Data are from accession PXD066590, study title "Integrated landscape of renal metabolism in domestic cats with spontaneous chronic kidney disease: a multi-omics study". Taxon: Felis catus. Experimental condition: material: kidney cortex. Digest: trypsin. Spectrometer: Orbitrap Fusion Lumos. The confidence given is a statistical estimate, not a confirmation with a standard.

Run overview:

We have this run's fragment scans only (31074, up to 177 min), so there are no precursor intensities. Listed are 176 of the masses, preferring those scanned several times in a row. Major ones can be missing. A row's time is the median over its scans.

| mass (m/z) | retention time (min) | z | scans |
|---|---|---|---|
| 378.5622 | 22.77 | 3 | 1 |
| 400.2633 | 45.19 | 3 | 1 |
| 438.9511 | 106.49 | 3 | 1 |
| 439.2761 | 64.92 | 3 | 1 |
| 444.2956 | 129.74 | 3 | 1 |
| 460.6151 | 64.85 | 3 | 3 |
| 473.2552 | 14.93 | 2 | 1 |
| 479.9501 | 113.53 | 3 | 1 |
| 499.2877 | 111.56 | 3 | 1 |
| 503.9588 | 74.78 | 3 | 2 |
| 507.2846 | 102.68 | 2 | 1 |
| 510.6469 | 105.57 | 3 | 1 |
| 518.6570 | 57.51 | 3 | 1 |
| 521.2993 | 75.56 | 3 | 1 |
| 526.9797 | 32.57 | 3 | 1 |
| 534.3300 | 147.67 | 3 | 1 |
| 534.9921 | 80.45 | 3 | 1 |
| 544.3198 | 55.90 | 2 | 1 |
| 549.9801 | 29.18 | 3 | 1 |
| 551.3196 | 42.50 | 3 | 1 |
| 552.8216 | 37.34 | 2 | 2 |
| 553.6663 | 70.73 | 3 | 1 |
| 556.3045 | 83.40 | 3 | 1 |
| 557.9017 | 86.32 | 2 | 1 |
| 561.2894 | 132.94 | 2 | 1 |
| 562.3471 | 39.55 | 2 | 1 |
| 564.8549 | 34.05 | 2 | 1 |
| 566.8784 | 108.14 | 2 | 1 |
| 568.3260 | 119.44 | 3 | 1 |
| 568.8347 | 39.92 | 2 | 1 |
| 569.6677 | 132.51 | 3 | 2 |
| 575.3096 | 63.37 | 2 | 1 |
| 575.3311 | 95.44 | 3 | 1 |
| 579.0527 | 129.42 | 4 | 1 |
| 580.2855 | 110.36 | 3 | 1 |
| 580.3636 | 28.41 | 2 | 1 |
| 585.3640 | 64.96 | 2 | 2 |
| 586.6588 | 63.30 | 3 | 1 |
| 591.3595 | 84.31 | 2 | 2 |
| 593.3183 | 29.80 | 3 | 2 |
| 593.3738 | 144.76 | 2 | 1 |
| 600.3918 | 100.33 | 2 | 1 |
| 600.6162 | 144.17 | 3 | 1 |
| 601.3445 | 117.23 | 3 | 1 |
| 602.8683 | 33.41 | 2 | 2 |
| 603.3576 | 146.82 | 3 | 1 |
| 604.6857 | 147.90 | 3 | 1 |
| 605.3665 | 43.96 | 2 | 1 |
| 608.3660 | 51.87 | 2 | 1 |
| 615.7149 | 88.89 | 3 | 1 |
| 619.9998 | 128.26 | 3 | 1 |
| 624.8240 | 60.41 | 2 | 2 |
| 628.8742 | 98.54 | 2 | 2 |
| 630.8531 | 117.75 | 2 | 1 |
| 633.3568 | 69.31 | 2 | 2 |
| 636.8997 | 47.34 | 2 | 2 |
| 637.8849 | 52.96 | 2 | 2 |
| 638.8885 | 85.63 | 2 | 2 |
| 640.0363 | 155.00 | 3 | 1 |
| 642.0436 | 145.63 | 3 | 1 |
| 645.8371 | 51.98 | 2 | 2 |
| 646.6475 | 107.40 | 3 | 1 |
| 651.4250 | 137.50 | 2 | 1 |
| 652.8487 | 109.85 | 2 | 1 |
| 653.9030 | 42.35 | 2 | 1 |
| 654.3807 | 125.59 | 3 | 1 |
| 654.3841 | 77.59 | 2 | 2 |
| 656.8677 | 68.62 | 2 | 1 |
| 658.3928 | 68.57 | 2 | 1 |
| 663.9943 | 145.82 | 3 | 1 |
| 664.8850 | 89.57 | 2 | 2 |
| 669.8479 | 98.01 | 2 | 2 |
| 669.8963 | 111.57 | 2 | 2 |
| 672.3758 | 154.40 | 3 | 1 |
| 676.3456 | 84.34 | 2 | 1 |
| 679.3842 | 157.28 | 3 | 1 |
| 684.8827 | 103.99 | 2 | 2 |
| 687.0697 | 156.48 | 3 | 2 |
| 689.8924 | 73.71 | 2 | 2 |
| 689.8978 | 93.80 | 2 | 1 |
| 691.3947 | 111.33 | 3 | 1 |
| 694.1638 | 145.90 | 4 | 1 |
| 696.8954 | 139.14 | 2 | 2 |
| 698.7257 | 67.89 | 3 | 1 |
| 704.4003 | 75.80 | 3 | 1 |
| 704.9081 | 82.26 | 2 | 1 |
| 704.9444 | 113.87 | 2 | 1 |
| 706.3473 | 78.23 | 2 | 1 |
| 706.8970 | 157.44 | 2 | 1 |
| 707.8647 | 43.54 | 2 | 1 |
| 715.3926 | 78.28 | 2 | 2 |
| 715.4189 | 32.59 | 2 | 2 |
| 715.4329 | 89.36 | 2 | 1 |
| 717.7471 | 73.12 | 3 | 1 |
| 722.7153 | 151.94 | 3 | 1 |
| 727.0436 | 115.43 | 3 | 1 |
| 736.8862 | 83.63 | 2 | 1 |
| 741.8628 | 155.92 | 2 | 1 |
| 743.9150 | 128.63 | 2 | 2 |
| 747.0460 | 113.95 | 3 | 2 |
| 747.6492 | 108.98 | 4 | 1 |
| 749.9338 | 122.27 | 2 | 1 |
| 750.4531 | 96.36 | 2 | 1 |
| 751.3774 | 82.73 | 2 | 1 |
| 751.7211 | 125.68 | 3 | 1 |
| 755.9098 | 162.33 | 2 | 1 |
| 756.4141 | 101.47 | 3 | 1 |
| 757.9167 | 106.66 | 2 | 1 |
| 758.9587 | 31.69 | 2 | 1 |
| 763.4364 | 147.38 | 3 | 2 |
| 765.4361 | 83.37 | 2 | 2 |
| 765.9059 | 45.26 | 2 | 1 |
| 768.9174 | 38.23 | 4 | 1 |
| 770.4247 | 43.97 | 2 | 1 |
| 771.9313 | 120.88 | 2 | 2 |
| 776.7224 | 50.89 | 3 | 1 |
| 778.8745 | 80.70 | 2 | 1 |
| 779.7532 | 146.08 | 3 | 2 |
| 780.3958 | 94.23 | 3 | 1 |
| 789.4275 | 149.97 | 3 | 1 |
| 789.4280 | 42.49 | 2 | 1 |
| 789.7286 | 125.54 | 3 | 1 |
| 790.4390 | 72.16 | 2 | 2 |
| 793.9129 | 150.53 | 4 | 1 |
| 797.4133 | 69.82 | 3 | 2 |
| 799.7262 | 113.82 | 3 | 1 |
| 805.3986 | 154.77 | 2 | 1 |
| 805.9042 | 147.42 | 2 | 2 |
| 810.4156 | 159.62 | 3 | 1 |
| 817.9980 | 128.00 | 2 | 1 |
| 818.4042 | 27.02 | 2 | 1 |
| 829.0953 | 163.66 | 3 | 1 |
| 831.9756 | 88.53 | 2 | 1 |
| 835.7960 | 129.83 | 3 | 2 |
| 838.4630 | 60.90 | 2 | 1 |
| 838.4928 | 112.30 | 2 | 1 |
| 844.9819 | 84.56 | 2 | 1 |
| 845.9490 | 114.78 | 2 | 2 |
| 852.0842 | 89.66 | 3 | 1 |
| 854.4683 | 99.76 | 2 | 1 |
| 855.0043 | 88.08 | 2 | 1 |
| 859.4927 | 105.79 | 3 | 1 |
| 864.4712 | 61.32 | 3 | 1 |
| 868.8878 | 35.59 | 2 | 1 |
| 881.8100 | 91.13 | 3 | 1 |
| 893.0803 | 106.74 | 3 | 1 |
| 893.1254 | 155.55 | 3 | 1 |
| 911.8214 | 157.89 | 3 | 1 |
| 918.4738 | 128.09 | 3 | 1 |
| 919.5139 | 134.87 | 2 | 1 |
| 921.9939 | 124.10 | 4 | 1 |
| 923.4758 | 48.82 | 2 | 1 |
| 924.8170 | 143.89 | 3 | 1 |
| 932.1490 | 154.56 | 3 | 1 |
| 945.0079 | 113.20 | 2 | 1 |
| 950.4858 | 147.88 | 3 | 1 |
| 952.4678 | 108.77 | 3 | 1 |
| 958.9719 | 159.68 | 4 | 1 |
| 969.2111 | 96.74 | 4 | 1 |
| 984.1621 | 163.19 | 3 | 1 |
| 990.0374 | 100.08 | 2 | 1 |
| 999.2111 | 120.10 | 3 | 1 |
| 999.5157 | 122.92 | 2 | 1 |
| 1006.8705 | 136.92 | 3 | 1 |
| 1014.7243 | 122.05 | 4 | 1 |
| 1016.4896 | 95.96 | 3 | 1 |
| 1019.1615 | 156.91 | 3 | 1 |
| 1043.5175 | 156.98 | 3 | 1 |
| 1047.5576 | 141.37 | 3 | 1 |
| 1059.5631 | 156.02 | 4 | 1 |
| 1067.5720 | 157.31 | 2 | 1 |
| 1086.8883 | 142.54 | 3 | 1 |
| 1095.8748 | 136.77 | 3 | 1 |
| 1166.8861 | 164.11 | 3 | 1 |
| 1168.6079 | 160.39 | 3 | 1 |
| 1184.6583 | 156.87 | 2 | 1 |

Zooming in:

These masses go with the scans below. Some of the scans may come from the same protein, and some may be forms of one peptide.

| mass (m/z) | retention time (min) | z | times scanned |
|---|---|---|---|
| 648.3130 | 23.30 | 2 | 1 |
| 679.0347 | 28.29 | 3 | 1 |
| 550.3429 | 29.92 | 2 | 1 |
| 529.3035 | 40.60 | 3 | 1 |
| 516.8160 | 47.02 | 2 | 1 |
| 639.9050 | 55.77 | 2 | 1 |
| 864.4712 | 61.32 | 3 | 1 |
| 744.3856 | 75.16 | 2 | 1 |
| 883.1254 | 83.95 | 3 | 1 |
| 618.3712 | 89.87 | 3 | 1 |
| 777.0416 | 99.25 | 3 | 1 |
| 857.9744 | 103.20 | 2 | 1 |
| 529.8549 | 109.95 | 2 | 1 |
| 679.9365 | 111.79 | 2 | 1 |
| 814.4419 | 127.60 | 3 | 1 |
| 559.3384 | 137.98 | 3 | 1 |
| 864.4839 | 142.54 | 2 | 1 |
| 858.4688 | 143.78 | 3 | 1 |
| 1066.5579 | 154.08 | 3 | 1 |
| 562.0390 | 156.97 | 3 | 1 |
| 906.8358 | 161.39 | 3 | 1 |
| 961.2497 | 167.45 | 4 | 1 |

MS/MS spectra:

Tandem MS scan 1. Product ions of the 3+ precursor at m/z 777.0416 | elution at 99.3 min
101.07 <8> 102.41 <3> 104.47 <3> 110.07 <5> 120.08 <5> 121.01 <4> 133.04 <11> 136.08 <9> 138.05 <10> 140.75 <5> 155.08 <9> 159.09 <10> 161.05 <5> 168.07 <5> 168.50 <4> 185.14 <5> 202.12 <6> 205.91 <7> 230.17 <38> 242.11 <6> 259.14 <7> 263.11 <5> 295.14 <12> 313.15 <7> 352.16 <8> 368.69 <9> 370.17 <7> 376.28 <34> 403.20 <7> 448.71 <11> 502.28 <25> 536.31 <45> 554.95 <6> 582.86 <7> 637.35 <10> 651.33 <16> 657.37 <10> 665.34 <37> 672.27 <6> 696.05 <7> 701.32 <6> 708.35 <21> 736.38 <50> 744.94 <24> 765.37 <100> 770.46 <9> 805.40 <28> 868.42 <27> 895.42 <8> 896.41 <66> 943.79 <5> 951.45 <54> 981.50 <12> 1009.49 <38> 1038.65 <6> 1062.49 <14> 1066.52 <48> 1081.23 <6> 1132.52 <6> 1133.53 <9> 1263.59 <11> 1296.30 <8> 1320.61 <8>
Candidate: (tmt)-ASNYAC(cam)LGPSQWGGDC(cam)K(tmt)
Estimated probability: 99%
From: Carbonic anhydrase (CA4, A0ABI7XS31)
Annotated peaks: 376.28 is y1+; 536.31 is y2+; 651.33 is y3+; 708.35 is y4+; 765.37 is y5+; 951.45 is y6+; 1263.59 is y9+; 1320.61 is y10+; 502.28 is b3+; 665.34 is b4+; 736.38 is b5+; 896.41 is b6+; 1009.49 is b7+; 1066.52 is b8+; 1062.49 is y7-NH3+; 637.35 is a4+; 868.42 is a6+; 981.50 is a7+; 155.08 is internal GP; 242.11 is internal GPS; 295.14 is internal PSQ-H2O; 313.15 is internal PSQ; 370.17 is internal GPSQ; 101.07 is imm. Q; 133.04 is imm. C(cam); 136.08 is imm. Y; 159.09 is imm. W; 230.17 is tag ion

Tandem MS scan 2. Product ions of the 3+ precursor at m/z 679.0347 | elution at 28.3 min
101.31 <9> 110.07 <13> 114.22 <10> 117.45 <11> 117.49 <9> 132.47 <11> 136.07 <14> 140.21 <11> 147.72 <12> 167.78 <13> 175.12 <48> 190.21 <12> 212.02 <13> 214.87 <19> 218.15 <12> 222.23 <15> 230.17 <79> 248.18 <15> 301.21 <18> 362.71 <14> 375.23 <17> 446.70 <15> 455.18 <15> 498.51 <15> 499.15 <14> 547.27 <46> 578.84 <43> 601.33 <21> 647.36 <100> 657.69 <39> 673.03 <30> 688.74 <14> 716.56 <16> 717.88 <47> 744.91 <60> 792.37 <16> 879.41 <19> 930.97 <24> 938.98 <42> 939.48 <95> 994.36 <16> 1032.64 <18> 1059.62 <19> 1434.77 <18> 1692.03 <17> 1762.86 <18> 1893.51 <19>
Candidate: (tmt)-AMDASSSPTK(tmt)PETVR
Estimated probability: 99%
From: Microtubule actin crosslinking factor 1 (MACF1, A0ABI8AGN4)
Annotated peaks: 175.12 is y1+; 375.23 is y3+; 601.33 is y5+; 1059.62 is y7+; 578.84 is y8++; 744.91 is y12++; 301.21 is b1+; 547.27 is b3+; 792.37 is b6+; 879.41 is b7+; 1434.77 is b10+; 717.88 is b10++; 673.03 is parent-H2O+++; 230.17 is tag ion

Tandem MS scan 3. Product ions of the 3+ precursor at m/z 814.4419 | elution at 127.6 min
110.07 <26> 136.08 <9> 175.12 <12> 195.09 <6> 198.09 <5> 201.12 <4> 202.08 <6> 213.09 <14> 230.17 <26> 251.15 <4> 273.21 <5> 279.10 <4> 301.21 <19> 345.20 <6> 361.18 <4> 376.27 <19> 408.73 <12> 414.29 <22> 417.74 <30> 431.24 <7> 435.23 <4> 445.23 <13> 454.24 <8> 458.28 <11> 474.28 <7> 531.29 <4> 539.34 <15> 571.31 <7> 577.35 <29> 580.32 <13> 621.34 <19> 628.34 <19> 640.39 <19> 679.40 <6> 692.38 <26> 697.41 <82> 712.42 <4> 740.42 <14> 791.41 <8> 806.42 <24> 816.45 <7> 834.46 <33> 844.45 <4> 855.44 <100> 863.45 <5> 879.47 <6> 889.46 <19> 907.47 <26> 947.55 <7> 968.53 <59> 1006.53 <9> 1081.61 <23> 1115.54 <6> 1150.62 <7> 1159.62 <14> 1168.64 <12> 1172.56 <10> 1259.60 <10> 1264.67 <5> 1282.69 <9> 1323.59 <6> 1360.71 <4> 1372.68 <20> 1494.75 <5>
Candidate: (tmt)-ALYYDLISNPDIHGTYK(tmt)
Estimated probability: 99%
From: Pigment epithelium-derived factor (SERPINF1, Q95121, Bos taurus), a common contaminant
Annotated peaks: 376.27 is y1+; 539.34 is y2+; 640.39 is y3+; 697.41 is y4+; 834.46 is y5+; 417.74 is y5++; 947.55 is y6+; 474.28 is y6++; 1159.62 is y8+; 580.32 is y8++; 1360.71 is y10+; 301.21 is b1+; 414.29 is b2+; 577.35 is b3+; 740.42 is b4+; 855.44 is b5+; 968.53 is b6+; 1081.61 is b7+; 1168.64 is b8+; 1282.69 is b9+; 1494.75 is b11+; 679.40 is y4-H2O+; 816.45 is y5-H2O+; 408.73 is y5-H2O++; 571.31 is y8-H2O++; 1150.62 is b8-H2O+; 1264.67 is b9-H2O+; 273.21 is a1+; 712.42 is a4+; 195.09 is internal HG; 201.12 is internal IS; 202.08 is internal SN; 213.09 is internal PD; 251.15 is internal IH; 279.10 is internal YD; 110.07 is imm. H; 136.08 is imm. Y; 230.17 is tag ion

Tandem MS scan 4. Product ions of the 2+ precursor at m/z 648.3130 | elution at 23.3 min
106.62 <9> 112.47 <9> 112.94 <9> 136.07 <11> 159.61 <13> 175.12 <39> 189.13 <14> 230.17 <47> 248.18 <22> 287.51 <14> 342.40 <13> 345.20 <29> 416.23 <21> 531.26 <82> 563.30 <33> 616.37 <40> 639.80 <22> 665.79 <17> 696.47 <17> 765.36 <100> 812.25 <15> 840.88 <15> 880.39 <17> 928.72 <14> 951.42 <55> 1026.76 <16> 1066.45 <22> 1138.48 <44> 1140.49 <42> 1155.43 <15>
Candidate: (tmt)-DAFSDNNQR
Estimated probability: 99%
From: Ig-like domain-containing protein (A0ABI7Y275)
Annotated peaks: 175.12 is y1+; 531.26 is y4+; 880.39 is y7+; 951.42 is y8+; 345.20 is b1+; 416.23 is b2+; 563.30 is b3+; 765.36 is b5+; 639.80 is parent-NH3++; 230.17 is tag ion

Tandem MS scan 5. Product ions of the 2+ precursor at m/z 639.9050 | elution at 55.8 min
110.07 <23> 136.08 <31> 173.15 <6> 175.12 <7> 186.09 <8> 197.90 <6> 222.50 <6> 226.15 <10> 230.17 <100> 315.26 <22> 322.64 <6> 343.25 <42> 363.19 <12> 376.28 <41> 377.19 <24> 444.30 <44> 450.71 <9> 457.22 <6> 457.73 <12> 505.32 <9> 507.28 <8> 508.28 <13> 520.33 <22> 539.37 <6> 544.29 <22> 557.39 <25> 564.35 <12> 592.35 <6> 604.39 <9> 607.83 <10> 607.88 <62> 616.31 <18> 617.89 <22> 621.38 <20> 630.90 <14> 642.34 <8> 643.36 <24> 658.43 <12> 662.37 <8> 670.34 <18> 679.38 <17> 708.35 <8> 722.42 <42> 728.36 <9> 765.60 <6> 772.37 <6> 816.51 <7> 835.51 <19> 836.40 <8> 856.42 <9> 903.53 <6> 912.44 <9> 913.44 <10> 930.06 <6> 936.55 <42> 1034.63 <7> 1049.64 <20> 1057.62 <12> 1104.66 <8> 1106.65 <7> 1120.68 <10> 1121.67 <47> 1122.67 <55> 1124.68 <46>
Candidate: (tmt)-LTITTGSK(tmt)
Estimated probability: 99%
From: Fatty acid-binding protein, liver (FABP1, A0ABI7W3B5)
Annotated peaks: 376.28 is y1+; 520.33 is y3+; 621.38 is y4+; 722.42 is y5+; 835.51 is y6+; 936.55 is y7+; 343.25 is b1+; 444.30 is b2+; 557.39 is b3+; 658.43 is b4+; 816.51 is b6+; 903.53 is b7+; 539.37 is b3-H2O+; 315.26 is a1+; 630.90 is parent-H2O++; 230.17 is tag ion

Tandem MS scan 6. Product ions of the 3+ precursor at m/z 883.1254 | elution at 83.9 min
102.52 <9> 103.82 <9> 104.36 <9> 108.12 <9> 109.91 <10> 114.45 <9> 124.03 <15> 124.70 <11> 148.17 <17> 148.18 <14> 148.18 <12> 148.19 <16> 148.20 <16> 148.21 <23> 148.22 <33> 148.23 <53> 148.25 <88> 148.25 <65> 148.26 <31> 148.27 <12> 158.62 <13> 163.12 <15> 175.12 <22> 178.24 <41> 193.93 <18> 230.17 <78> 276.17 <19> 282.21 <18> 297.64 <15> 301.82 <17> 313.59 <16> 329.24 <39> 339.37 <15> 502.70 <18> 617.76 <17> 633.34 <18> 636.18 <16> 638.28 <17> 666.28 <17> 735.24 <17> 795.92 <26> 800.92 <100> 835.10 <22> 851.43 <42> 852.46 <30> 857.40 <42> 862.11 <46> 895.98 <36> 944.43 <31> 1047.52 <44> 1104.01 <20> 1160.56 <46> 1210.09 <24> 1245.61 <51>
Candidate: (tmt)-VITEEMN(deam)GK(tmt)ELSPGSGPGETR
Estimated probability: 80%
Close rivals: anything else 20%
From: FERM domain-containing protein (EPB41L2, A0ABI7X4X9), if the peptide is right
Annotated peaks: 175.12 is y1+; 276.17 is y2+; 857.40 is y9+; 944.43 is y10+; 800.92 is y14++; 329.24 is b1+; 1047.52 is b7+; 795.92 is b10++; 852.46 is b11++; 895.98 is b12++; 230.17 is tag ion

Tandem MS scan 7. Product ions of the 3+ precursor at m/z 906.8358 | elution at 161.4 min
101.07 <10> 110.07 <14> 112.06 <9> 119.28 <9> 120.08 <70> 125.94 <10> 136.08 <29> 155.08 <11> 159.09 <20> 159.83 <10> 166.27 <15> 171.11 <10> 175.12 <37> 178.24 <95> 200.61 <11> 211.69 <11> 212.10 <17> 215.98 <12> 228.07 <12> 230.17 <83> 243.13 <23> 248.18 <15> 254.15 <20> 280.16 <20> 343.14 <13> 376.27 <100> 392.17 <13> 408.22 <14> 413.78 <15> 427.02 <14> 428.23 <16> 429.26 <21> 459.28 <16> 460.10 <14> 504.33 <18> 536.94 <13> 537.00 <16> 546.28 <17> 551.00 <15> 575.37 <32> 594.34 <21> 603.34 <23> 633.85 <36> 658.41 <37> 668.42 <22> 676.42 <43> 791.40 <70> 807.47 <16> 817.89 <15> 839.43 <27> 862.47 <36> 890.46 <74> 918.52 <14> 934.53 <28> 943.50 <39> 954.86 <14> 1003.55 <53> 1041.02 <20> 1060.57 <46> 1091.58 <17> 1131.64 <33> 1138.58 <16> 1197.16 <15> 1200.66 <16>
Candidate: (tmt)-ELMMGVLGPLSIDPNMLTAQK(tmt) as its M+2 isotope
Estimated probability: 99%
From: Microtubule actin crosslinking factor 1 (MACF1, A0ABI8AGN4)
Annotated peaks: 376.27 is y1+; 504.33 is y2+; 575.37 is y3+; 676.42 is y4+; 1131.64 is y8+; 603.34 is b3+; 791.40 is b5+; 890.46 is b6+; 1003.55 is b7+; 1060.57 is b8+; 658.41 is y4-H2O+; 862.47 is a6+; 343.14 is internal PNM; 101.07 is imm. Q; 230.17 is tag ion

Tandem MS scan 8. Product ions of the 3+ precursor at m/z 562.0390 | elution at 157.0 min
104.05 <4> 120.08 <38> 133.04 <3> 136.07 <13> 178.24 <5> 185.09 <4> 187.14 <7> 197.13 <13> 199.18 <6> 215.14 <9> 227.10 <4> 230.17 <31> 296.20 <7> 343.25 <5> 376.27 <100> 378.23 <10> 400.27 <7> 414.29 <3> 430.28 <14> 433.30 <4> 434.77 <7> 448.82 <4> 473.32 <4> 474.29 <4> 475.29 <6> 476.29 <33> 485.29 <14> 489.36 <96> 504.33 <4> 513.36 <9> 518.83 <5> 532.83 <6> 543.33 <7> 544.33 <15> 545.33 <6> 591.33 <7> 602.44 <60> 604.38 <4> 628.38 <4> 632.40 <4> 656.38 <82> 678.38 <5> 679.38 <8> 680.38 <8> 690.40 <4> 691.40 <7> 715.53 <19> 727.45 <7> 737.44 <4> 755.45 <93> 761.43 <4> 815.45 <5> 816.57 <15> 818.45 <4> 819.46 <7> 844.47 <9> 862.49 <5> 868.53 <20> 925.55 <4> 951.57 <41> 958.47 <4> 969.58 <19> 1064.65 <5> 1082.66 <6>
Candidate: (tmt)-LSPEVLTLLIK(tmt)
Estimated probability: 99%
From: Lon protease homolog, mitochondrial (LONP1, A0ABI7ZML1)
Annotated peaks: 376.27 is y1+; 489.36 is y2+; 602.44 is y3+; 715.53 is y4+; 816.57 is y5+; 343.25 is b1+; 430.28 is b2+; 656.38 is b4+; 755.45 is b5+; 868.53 is b6+; 969.58 is b7+; 1082.66 is b8+; 400.27 is y5-NH3++; 737.44 is b5-H2O+; 951.57 is b7-H2O+; 1064.65 is b8-H2O+; 628.38 is a4+; 727.45 is a5+; 185.09 is internal SP; 187.14 is internal LT-CO; 197.13 is internal LT-H2O; 215.14 is internal LT; 227.10 is internal PE; 230.17 is tag ion

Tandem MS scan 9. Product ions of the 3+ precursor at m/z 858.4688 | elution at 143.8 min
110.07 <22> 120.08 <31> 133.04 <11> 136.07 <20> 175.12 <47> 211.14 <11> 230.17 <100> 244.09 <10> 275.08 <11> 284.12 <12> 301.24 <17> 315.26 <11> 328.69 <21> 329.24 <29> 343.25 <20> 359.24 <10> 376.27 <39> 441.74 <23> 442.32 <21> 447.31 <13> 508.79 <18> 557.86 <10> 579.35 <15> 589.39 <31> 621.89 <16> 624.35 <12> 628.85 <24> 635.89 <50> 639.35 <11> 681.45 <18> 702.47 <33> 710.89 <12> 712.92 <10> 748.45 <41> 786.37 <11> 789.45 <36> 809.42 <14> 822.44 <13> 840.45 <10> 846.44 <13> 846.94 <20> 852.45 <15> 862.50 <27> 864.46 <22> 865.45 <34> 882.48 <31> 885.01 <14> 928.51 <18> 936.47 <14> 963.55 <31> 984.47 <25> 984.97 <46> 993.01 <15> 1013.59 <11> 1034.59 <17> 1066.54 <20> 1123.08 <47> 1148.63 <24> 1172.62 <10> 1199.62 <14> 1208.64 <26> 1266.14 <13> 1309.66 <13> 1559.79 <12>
Candidate: (tmt)-VLFIC(cam)TANVTETIPEPLRDR
Estimated probability: 99%
From: Lon protease homolog, mitochondrial (LONP1, A0ABI7ZML1)
Annotated peaks: 175.12 is y1+; 328.69 is y5++; 882.48 is y7+; 441.74 is y7++; 936.47 is y16++; 993.01 is y17++; 1066.54 is y18++; 1123.08 is y19++; 329.24 is b1+; 442.32 is b2+; 589.39 is b3+; 702.47 is b4+; 862.50 is b5+; 963.55 is b6+; 1034.59 is b7+; 1148.63 is b8+; 639.35 is y5-NH3+; 864.46 is y7-H2O+; 865.45 is y7-NH3+; 301.24 is a1+; 211.14 is internal IP; 120.08 is imm. F; 133.04 is imm. C(cam); 230.17 is tag ion

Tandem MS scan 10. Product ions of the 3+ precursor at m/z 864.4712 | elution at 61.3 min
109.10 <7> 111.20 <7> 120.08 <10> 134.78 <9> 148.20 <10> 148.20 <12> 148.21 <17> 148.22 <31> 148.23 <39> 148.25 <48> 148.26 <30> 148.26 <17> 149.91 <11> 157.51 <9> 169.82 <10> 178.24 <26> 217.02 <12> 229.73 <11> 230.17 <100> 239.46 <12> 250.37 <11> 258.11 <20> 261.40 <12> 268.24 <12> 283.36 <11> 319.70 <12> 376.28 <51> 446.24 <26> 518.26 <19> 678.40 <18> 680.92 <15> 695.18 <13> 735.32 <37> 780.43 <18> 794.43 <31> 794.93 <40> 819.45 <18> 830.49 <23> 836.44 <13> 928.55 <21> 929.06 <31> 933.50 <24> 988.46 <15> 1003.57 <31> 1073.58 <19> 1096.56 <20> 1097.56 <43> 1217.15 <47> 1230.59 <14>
Candidate: unidentified

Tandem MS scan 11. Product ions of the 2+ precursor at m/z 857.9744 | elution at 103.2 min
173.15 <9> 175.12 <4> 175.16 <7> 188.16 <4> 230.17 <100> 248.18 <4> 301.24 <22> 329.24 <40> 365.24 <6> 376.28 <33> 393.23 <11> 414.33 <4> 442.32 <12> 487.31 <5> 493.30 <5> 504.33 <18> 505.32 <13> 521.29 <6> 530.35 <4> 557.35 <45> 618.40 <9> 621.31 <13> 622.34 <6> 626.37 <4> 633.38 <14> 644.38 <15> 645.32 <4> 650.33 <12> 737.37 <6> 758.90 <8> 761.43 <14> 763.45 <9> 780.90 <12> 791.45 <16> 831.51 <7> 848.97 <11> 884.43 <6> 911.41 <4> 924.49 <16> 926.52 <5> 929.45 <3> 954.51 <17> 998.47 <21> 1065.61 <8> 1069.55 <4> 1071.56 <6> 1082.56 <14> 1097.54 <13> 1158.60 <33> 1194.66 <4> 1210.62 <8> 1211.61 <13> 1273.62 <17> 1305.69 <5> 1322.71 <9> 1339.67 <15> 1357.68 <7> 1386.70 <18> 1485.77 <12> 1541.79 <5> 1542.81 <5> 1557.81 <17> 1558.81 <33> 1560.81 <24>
Candidate: (tmt)-YQESFNVIEK(tmt)
Estimated probability: 99%
From: Enoyl-CoA hydratase 1 (ECH1, A0ABI8AAK7)
Annotated peaks: 376.28 is y1+; 505.32 is y2+; 618.40 is y3+; 831.51 is y5+; 1065.61 is y7+; 1194.66 is y8+; 1322.71 is y9+; 393.23 is b1+; 521.29 is b2+; 650.33 is b3+; 737.37 is b4+; 884.43 is b5+; 998.47 is b6+; 1097.54 is b7+; 1210.62 is b8+; 1339.67 is b9+; 487.31 is y2-H2O+; 1305.69 is y9-NH3+; 365.24 is a1+; 493.30 is a2+; 622.34 is a3+; 1069.55 is a7+; 848.97 is parent-H2O++; 230.17 is tag ion

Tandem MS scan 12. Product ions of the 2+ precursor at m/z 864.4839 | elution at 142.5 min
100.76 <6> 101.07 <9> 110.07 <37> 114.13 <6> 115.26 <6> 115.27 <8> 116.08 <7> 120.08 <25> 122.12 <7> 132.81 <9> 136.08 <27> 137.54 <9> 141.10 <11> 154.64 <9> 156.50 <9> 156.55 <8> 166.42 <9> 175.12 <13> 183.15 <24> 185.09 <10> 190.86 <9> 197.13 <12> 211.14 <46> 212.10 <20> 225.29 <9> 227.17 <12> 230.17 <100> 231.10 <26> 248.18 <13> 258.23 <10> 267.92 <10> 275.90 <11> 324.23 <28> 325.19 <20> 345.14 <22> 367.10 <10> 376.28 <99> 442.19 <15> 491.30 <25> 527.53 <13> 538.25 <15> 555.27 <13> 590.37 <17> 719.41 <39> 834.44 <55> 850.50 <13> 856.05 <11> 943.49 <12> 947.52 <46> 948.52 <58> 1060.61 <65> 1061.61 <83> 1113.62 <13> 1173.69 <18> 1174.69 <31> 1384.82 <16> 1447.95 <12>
Candidate: TENPLILIDEVDK(tmt)
Estimated probability: 99%
From: Lon protease homolog, mitochondrial (LONP1, A0ABI7ZML1)
Annotated peaks: 376.28 is y1+; 491.30 is y2+; 590.37 is y3+; 719.41 is y4+; 834.44 is y5+; 947.52 is y6+; 1060.61 is y7+; 1173.69 is y8+; 231.10 is b2+; 345.14 is b3+; 442.19 is b4+; 555.27 is b5+; 538.25 is b5-NH3+; 324.23 is internal PLI; 325.19 is internal NPL; 230.17 is tag ion; 1061.61 is y7+ iso1

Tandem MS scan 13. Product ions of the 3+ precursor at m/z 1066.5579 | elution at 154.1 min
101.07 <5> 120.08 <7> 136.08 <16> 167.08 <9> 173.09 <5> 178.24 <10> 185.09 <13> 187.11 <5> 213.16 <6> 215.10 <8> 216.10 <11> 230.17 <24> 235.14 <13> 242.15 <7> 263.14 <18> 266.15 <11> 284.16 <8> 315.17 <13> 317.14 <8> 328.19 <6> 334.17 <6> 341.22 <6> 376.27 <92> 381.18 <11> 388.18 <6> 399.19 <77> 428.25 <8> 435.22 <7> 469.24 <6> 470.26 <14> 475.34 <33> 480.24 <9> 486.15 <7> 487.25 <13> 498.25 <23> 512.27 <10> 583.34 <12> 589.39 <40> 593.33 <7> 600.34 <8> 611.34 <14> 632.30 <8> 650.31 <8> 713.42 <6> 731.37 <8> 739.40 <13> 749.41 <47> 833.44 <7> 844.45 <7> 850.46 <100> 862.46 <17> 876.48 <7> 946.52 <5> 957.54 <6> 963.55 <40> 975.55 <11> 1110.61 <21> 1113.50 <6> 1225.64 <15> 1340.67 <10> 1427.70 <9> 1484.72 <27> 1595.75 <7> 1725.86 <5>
Candidate: YVATSQVLLPSVDVLQGSDDFLTC(cam)NVK(tmt)
Estimated probability: 99%
From: Ig-like domain-containing protein (A0ABI7Y275)
Annotated peaks: 376.27 is y1+; 475.34 is y2+; 589.39 is y3+; 749.41 is y4+; 850.46 is y5+; 963.55 is y6+; 1110.61 is y7+; 1225.64 is y8+; 1340.67 is y9+; 1427.70 is y10+; 1484.72 is y11+; 1725.86 is y13+; 263.14 is b2+; 334.17 is b3+; 435.22 is b4+; 650.31 is b6+; 862.46 is b8+; 975.55 is b9+; 833.44 is y5-NH3+; 946.52 is y6-NH3+; 1595.75 is y12-NH3+; 632.30 is b6-H2O+; 731.37 is b7-H2O+; 844.45 is b8-H2O+; 957.54 is b9-H2O+; 235.14 is a2+; 167.08 is internal PS-H2O; 173.09 is internal AT; 185.09 is internal PS; 187.11 is internal SV; 213.16 is internal VL; 215.10 is internal VD; 216.10 is internal SQ; 242.15 is internal LQ; 266.15 is internal PSV-H2O; 284.16 is internal PSV; 315.17 is internal SQV; 317.14 is internal TSQ; 328.19 is internal DVL; 341.22 is internal QVL; 388.18 is internal ATSQ; 399.19 is internal PSVD; 428.25 is internal SQVL; 498.25 is internal PSVDV; 611.34 is internal PSVDVL; 101.07 is imm. Q; 120.08 is imm. F; 136.08 is imm. Y; 230.17 is tag ion

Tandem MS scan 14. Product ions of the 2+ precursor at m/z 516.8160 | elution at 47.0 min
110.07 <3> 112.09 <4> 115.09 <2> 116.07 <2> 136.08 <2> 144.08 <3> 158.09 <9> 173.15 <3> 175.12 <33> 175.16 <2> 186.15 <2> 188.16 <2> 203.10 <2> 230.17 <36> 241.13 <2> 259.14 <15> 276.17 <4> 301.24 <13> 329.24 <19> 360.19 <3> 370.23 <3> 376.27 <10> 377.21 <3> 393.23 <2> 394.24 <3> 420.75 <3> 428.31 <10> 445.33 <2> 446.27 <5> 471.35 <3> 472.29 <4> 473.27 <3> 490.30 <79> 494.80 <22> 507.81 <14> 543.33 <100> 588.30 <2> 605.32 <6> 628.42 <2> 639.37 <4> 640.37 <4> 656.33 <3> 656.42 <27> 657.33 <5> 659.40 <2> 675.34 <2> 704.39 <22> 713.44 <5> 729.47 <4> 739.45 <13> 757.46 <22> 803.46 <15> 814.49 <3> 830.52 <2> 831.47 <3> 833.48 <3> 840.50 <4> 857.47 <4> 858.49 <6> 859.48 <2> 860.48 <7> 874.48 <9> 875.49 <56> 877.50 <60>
Candidate: (tmt)-VVDLTTR
Estimated probability: 99%
From: Ig-like domain-containing protein (A0ABI7Y275)
Annotated peaks: 175.12 is y1+; 276.17 is y2+; 377.21 is y3+; 490.30 is y4+; 605.32 is y5+; 704.39 is y6+; 329.24 is b1+; 428.31 is b2+; 543.33 is b3+; 656.42 is b4+; 757.46 is b5+; 158.09 is y1-NH3+; 259.14 is y2-NH3+; 360.19 is y3-NH3+; 472.29 is y4-H2O+; 473.27 is y4-NH3+; 588.30 is y5-NH3+; 739.45 is b5-H2O+; 840.50 is b6-H2O+; 301.24 is a1+; 628.42 is a4+; 729.47 is a5+; 507.81 is parent-H2O++; 203.10 is internal TT; 112.09 is imm. R-NH3; 230.17 is tag ion

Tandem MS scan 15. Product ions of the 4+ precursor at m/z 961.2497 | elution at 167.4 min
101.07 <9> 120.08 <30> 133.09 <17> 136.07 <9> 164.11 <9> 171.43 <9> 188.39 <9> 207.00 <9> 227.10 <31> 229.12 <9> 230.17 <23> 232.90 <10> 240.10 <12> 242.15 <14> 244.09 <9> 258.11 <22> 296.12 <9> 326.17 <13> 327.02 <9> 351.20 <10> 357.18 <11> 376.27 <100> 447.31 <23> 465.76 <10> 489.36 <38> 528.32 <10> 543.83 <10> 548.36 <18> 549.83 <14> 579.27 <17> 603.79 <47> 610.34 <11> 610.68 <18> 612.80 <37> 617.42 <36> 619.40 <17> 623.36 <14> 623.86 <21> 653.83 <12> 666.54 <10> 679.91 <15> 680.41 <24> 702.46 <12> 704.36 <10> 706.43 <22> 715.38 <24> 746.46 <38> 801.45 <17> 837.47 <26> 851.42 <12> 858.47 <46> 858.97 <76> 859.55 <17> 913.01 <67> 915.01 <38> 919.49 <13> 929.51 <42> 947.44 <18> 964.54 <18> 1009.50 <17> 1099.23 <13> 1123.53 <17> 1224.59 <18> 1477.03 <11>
Candidate: (tmt)-INSC(cam)FSANTVEQIIENLQQDGSSFALEQLK(tmt)
Estimated probability: 90%
Close rivals: (tmt)-K(tmt)DPEGLFLQDNIVAEFSVDENGQMSATAK(tmt) as its M+1 isotope 5%
More than one sequence is compatible with the scan.
From: 3-hydroxyisobutyryl-CoA hydrolase (HIBCH, A0ABI7ZCK7)
Annotated peaks, taking the likeliest candidate: 376.27 is y1+; 489.36 is y2+; 617.42 is y3+; 746.46 is y4+; 859.55 is y5+; 704.36 is b4+; 851.42 is b5+; 1009.50 is b7+; 1123.53 is b8+; 1224.59 is b9+; 357.18 is internal VEQ; 101.07 is imm. Q; 120.08 is imm. F; 230.17 is tag ion

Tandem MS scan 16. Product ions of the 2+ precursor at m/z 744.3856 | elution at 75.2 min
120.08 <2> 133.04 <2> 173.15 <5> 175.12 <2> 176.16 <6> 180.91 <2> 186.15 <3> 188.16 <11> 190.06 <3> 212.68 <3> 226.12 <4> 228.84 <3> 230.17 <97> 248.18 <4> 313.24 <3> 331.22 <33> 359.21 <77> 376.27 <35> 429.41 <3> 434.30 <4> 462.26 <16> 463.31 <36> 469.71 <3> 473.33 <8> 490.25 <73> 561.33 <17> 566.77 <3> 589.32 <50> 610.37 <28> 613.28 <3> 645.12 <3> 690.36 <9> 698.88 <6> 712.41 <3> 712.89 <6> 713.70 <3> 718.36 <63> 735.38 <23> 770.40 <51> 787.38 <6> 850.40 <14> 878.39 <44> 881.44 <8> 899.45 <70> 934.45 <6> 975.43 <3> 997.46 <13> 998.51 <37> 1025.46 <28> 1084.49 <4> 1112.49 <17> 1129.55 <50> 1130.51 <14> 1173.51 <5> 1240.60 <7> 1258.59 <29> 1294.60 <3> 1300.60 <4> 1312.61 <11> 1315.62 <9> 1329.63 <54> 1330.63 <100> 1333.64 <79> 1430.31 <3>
Candidate: (tmt)-EMVEC(cam)FSK(tmt)
Estimated probability: 99%
From: Enoyl-CoA hydratase 1 (ECH1, A0ABI8AAK7)
Annotated peaks: 376.27 is y1+; 463.31 is y2+; 610.37 is y3+; 770.40 is y4+; 899.45 is y5+; 998.51 is y6+; 1129.55 is y7+; 359.21 is b1+; 490.25 is b2+; 589.32 is b3+; 718.36 is b4+; 878.39 is b5+; 1025.46 is b6+; 1112.49 is b7+; 881.44 is y5-H2O+; 331.22 is a1+; 462.26 is a2+; 561.33 is a3+; 690.36 is a4+; 850.40 is a5+; 997.46 is a6+; 1084.49 is a7+; 735.38 is parent-H2O++; 120.08 is imm. F; 133.04 is imm. C(cam); 230.17 is tag ion

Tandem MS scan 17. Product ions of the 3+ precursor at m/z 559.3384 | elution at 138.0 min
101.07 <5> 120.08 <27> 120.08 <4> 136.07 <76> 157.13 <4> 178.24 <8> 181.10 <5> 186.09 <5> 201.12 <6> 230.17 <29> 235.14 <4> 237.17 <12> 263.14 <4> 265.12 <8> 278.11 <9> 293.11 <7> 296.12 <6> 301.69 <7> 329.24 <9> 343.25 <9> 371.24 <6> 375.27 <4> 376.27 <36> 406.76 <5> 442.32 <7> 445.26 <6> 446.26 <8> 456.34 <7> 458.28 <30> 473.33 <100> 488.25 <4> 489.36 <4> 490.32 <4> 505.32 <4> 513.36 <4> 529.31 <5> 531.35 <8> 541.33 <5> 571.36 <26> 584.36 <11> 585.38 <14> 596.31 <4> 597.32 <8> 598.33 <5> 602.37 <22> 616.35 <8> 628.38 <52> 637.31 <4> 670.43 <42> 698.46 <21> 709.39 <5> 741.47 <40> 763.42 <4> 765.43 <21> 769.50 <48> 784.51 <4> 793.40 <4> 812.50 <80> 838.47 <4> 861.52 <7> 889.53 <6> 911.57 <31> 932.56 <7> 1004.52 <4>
Candidate: (tmt)-VLADLAVYEPK(tmt)
Estimated probability: 99%
From: Mitochondrial ribosomal protein L20 (A0ABI7YH77)
Annotated peaks: 376.27 is y1+; 473.33 is y2+; 237.17 is y2++; 602.37 is y3+; 301.69 is y3++; 765.43 is y4+; 329.24 is b1+; 442.32 is b2+; 513.36 is b3+; 628.38 is b4+; 741.47 is b5+; 812.50 is b6+; 911.57 is b7+; 584.36 is y3-H2O+; 784.51 is a6+; 235.14 is internal VY-CO; 263.14 is internal VY; 265.12 is internal YE-CO; 293.11 is internal YE; 136.07 is imm. Y; 230.17 is tag ion

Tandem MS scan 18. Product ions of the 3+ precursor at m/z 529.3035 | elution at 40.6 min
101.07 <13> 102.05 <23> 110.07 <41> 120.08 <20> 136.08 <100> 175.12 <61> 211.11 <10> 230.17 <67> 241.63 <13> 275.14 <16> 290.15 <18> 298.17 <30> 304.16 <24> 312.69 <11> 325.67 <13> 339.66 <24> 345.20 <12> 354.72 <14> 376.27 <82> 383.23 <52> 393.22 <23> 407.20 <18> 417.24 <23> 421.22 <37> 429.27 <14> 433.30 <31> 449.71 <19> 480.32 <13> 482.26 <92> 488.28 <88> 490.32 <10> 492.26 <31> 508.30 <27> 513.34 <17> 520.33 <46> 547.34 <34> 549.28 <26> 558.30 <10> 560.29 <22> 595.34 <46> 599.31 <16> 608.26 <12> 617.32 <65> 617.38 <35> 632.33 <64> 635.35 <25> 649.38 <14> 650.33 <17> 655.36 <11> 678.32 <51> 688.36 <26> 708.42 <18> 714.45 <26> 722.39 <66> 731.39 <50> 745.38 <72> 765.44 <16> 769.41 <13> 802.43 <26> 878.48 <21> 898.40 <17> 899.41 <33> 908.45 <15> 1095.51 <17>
Candidate: (tmt)-DHLLGVSDSGK(tmt)
Estimated probability: 99%
From: Guanine deaminase (GDA, A0ABI7ZYE6)
Annotated peaks: 376.27 is y1+; 433.30 is y2+; 520.33 is y3+; 635.35 is y4+; 722.39 is y5+; 878.48 is y7+; 345.20 is b1+; 482.26 is b2+; 241.63 is b2++; 595.34 is b3+; 298.17 is b3++; 708.42 is b4+; 354.72 is b4++; 765.44 is b5+; 383.23 is b5++; 110.07 is imm. H; 230.17 is tag ion

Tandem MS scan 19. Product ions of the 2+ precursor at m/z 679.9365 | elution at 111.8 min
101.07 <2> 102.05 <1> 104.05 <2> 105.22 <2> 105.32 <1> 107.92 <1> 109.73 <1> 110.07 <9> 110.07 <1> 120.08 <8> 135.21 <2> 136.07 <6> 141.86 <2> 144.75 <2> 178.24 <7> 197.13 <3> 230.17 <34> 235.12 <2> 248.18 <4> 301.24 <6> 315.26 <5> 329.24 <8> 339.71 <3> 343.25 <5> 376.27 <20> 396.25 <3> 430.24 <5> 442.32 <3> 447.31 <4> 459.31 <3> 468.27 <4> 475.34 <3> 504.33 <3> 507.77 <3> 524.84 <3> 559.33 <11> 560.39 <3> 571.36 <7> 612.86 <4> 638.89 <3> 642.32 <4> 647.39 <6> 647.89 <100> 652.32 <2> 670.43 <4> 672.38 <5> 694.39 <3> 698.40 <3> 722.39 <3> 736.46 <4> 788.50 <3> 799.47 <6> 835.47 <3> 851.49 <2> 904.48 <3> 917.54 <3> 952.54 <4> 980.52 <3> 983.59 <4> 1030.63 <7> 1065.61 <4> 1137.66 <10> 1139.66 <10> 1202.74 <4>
Candidate: (tmt)-VIEVELAK(tmt)
Estimated probability: 99%
From: Microtubule actin crosslinking factor 1 (MACF1, A0ABI8AGN4)
Annotated peaks: 376.27 is y1+; 447.31 is y2+; 560.39 is y3+; 788.50 is y5+; 917.54 is y6+; 1030.63 is y7+; 329.24 is b1+; 442.32 is b2+; 571.36 is b3+; 670.43 is b4+; 799.47 is b5+; 983.59 is b7+; 301.24 is a1+; 102.05 is imm. E; 230.17 is tag ion

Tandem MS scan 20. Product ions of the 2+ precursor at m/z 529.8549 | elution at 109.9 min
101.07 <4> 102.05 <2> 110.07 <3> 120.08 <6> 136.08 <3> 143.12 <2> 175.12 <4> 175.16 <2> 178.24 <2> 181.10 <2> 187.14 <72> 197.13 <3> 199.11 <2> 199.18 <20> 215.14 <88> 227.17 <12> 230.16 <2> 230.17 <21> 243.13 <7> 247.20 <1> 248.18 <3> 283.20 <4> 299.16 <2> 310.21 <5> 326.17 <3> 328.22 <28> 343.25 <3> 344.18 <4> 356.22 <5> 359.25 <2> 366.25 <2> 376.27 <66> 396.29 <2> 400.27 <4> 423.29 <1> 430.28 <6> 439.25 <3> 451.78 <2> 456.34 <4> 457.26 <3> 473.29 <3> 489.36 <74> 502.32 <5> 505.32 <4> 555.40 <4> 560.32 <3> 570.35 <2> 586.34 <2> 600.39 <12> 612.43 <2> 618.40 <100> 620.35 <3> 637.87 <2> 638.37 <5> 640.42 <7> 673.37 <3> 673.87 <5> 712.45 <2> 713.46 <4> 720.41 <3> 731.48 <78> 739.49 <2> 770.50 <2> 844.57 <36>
Candidate: ILTIEIK(tmt)
Estimated probability: 95%
From: J domain-containing protein (DNAJB4, A0ABI7XK80)
Annotated peaks: 376.27 is y1+; 489.36 is y2+; 618.40 is y3+; 731.48 is y4+; 366.25 is y4++; 227.17 is b2+; 328.22 is b3+; 570.35 is b5+; 359.25 is y1-NH3+; 600.39 is y3-H2O+; 310.21 is b3-H2O+; 423.29 is b4-H2O+; 199.18 is a2+; 187.14 is internal LT-CO; 197.13 is internal LT-H2O; 215.14 is internal LT; 243.13 is internal IE; 326.17 is internal TIE-H2O; 344.18 is internal TIE; 356.22 is internal IEI; 457.26 is internal LTIE; 102.05 is imm. E; 230.17 is tag ion

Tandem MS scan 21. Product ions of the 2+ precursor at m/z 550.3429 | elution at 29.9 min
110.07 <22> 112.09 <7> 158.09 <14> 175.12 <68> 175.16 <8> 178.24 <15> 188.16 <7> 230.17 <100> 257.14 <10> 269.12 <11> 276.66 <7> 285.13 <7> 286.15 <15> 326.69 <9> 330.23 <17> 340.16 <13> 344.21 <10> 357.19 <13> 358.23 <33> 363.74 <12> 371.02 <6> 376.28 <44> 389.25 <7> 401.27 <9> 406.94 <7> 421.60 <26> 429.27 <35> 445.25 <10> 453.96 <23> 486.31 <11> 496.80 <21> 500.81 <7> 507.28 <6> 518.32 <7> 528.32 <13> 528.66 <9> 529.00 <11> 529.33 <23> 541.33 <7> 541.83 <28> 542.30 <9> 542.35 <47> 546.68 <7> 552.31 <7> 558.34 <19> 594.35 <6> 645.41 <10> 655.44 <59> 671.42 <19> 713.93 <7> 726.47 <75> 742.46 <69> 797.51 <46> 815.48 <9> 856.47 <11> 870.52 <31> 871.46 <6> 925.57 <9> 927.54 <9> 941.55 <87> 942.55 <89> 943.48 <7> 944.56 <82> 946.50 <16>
Candidate: (tmt)-QAILAAQR
Estimated probability: 99%
From: HTH cro/C1-type domain-containing protein (A0ABI8AI28)
Annotated peaks: 175.12 is y1+; 445.25 is y4+; 558.34 is y5+; 671.42 is y6+; 742.46 is y7+; 358.23 is b1+; 429.27 is b2+; 542.35 is b3+; 655.44 is b4+; 726.47 is b5+; 797.51 is b6+; 925.57 is b7+; 158.09 is y1-NH3+; 286.15 is y2-NH3+; 357.19 is y3-NH3+; 330.23 is a1+; 401.27 is a2+; 541.83 is parent-NH3++; 112.09 is imm. R-NH3; 230.17 is tag ion

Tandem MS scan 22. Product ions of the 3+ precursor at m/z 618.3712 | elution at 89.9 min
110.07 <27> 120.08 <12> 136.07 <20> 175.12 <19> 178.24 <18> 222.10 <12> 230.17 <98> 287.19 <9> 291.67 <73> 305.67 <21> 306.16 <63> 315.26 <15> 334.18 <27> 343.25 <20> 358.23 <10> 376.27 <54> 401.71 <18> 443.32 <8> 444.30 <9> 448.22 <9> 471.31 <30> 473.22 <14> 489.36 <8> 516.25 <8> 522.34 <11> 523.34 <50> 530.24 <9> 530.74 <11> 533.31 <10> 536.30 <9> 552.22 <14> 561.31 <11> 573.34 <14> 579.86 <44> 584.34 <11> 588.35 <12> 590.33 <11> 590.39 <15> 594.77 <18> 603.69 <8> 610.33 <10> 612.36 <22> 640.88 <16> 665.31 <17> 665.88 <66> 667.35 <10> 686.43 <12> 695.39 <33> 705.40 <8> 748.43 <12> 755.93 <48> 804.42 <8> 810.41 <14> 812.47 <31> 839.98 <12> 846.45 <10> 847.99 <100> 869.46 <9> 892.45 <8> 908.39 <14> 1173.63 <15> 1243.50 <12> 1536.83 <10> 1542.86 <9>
Candidate: (tmt)-ITEIK(tmt)DGDFK(tmt)
Estimated probability: 99%
From: Decorin (DCN, A0ABI7XAI6)
Annotated peaks: 376.27 is y1+; 523.34 is y2+; 695.39 is y4+; 810.41 is y5+; 584.34 is y6++; 640.88 is y7++; 705.40 is y8++; 755.93 is y9++; 343.25 is b1+; 444.30 is b2+; 573.34 is b3+; 686.43 is b4+; 522.34 is b5++; 579.86 is b6++; 665.88 is b8++; 315.26 is a1+; 612.36 is parent-H2O+++; 120.08 is imm. F; 230.17 is tag ion

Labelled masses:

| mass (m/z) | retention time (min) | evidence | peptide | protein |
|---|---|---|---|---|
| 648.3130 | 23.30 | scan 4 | (tmt)-DAFSDNNQR | Ig-like domain-containing protein (A0ABI7Y275) |
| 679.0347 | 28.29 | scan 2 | (tmt)-AMDASSSPTK(tmt)PETVR | MACF1 |
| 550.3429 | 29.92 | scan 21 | (tmt)-QAILAAQR | HTH cro/C1-type domain-containing protein (A0ABI8AI28) |
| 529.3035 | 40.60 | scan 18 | (tmt)-DHLLGVSDSGK(tmt) | GDA |
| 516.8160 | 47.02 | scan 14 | (tmt)-VVDLTTR | Ig-like domain-containing protein (A0ABI7Y275) |
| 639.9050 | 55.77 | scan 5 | (tmt)-LTITTGSK(tmt) | FABP1 |
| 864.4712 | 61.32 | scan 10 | unknown | - |
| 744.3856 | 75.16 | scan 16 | (tmt)-EMVEC(cam)FSK(tmt) | ECH1 |
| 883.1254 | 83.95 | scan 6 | (tmt)-VITEEMN(deam)GK(tmt)ELSPGSGPGETR (uncertain) | EPB41L2, if the peptide is right |
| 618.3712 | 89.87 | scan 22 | (tmt)-ITEIK(tmt)DGDFK(tmt) | DCN |
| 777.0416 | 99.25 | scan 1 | (tmt)-ASNYAC(cam)LGPSQWGGDC(cam)K(tmt) | CA4 |
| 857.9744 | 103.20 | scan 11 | (tmt)-YQESFNVIEK(tmt) | ECH1 |
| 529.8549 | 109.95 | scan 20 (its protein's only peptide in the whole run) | ILTIEIK(tmt) | DNAJB4 (rests on one peptide) |
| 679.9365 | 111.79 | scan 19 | (tmt)-VIEVELAK(tmt) | MACF1 |
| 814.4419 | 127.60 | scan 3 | (tmt)-ALYYDLISNPDIHGTYK(tmt) | SERPINF1 of Bos taurus, a contaminant |
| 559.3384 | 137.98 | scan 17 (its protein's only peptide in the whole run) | (tmt)-VLADLAVYEPK(tmt) | Mitochondrial ribosomal protein L20 (A0ABI7YH77) (rests on one peptide) |
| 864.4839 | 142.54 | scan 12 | TENPLILIDEVDK(tmt) | LONP1 |
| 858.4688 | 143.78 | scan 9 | (tmt)-VLFIC(cam)TANVTETIPEPLRDR | LONP1 |
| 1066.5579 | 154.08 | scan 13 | YVATSQVLLPSVDVLQGSDDFLTC(cam)NVK(tmt) | Ig-like domain-containing protein (A0ABI7Y275) |
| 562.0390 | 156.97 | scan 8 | (tmt)-LSPEVLTLLIK(tmt) | LONP1 |
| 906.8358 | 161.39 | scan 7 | (tmt)-ELMMGVLGPLSIDPNMLTAQK(tmt) as its M+2 isotope | MACF1 |
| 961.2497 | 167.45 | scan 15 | (tmt)-INSC(cam)FSANTVEQIIENLQQDGSSFALEQLK(tmt) | HIBCH |

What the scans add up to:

- Scans 2, 7 and 19: 3 peptides of Microtubule actin crosslinking factor 1 (MACF1, A0ABI8AGN4). These scans cover residues 4514-4528, 4621-4641 and 6388-6395 of its 7584 residues.
- Scans 4, 13 and 14: 3 peptides of Ig-like domain-containing protein (A0ABI7Y275). These scans cover residues 42-68, 98-106 and 224-230 of its 256 residues.
- Scans 8, 9 and 12: 3 peptides of Lon protease homolog, mitochondrial (LONP1, A0ABI7ZML1). These scans cover residues 583-595, 634-653 and 692-702 of its 960 residues.
- Scans 11 and 16: 2 peptides of Enoyl-CoA hydratase 1 (ECH1, A0ABI8AAK7). These scans cover residues 80-87 and 141-150 of its 320 residues.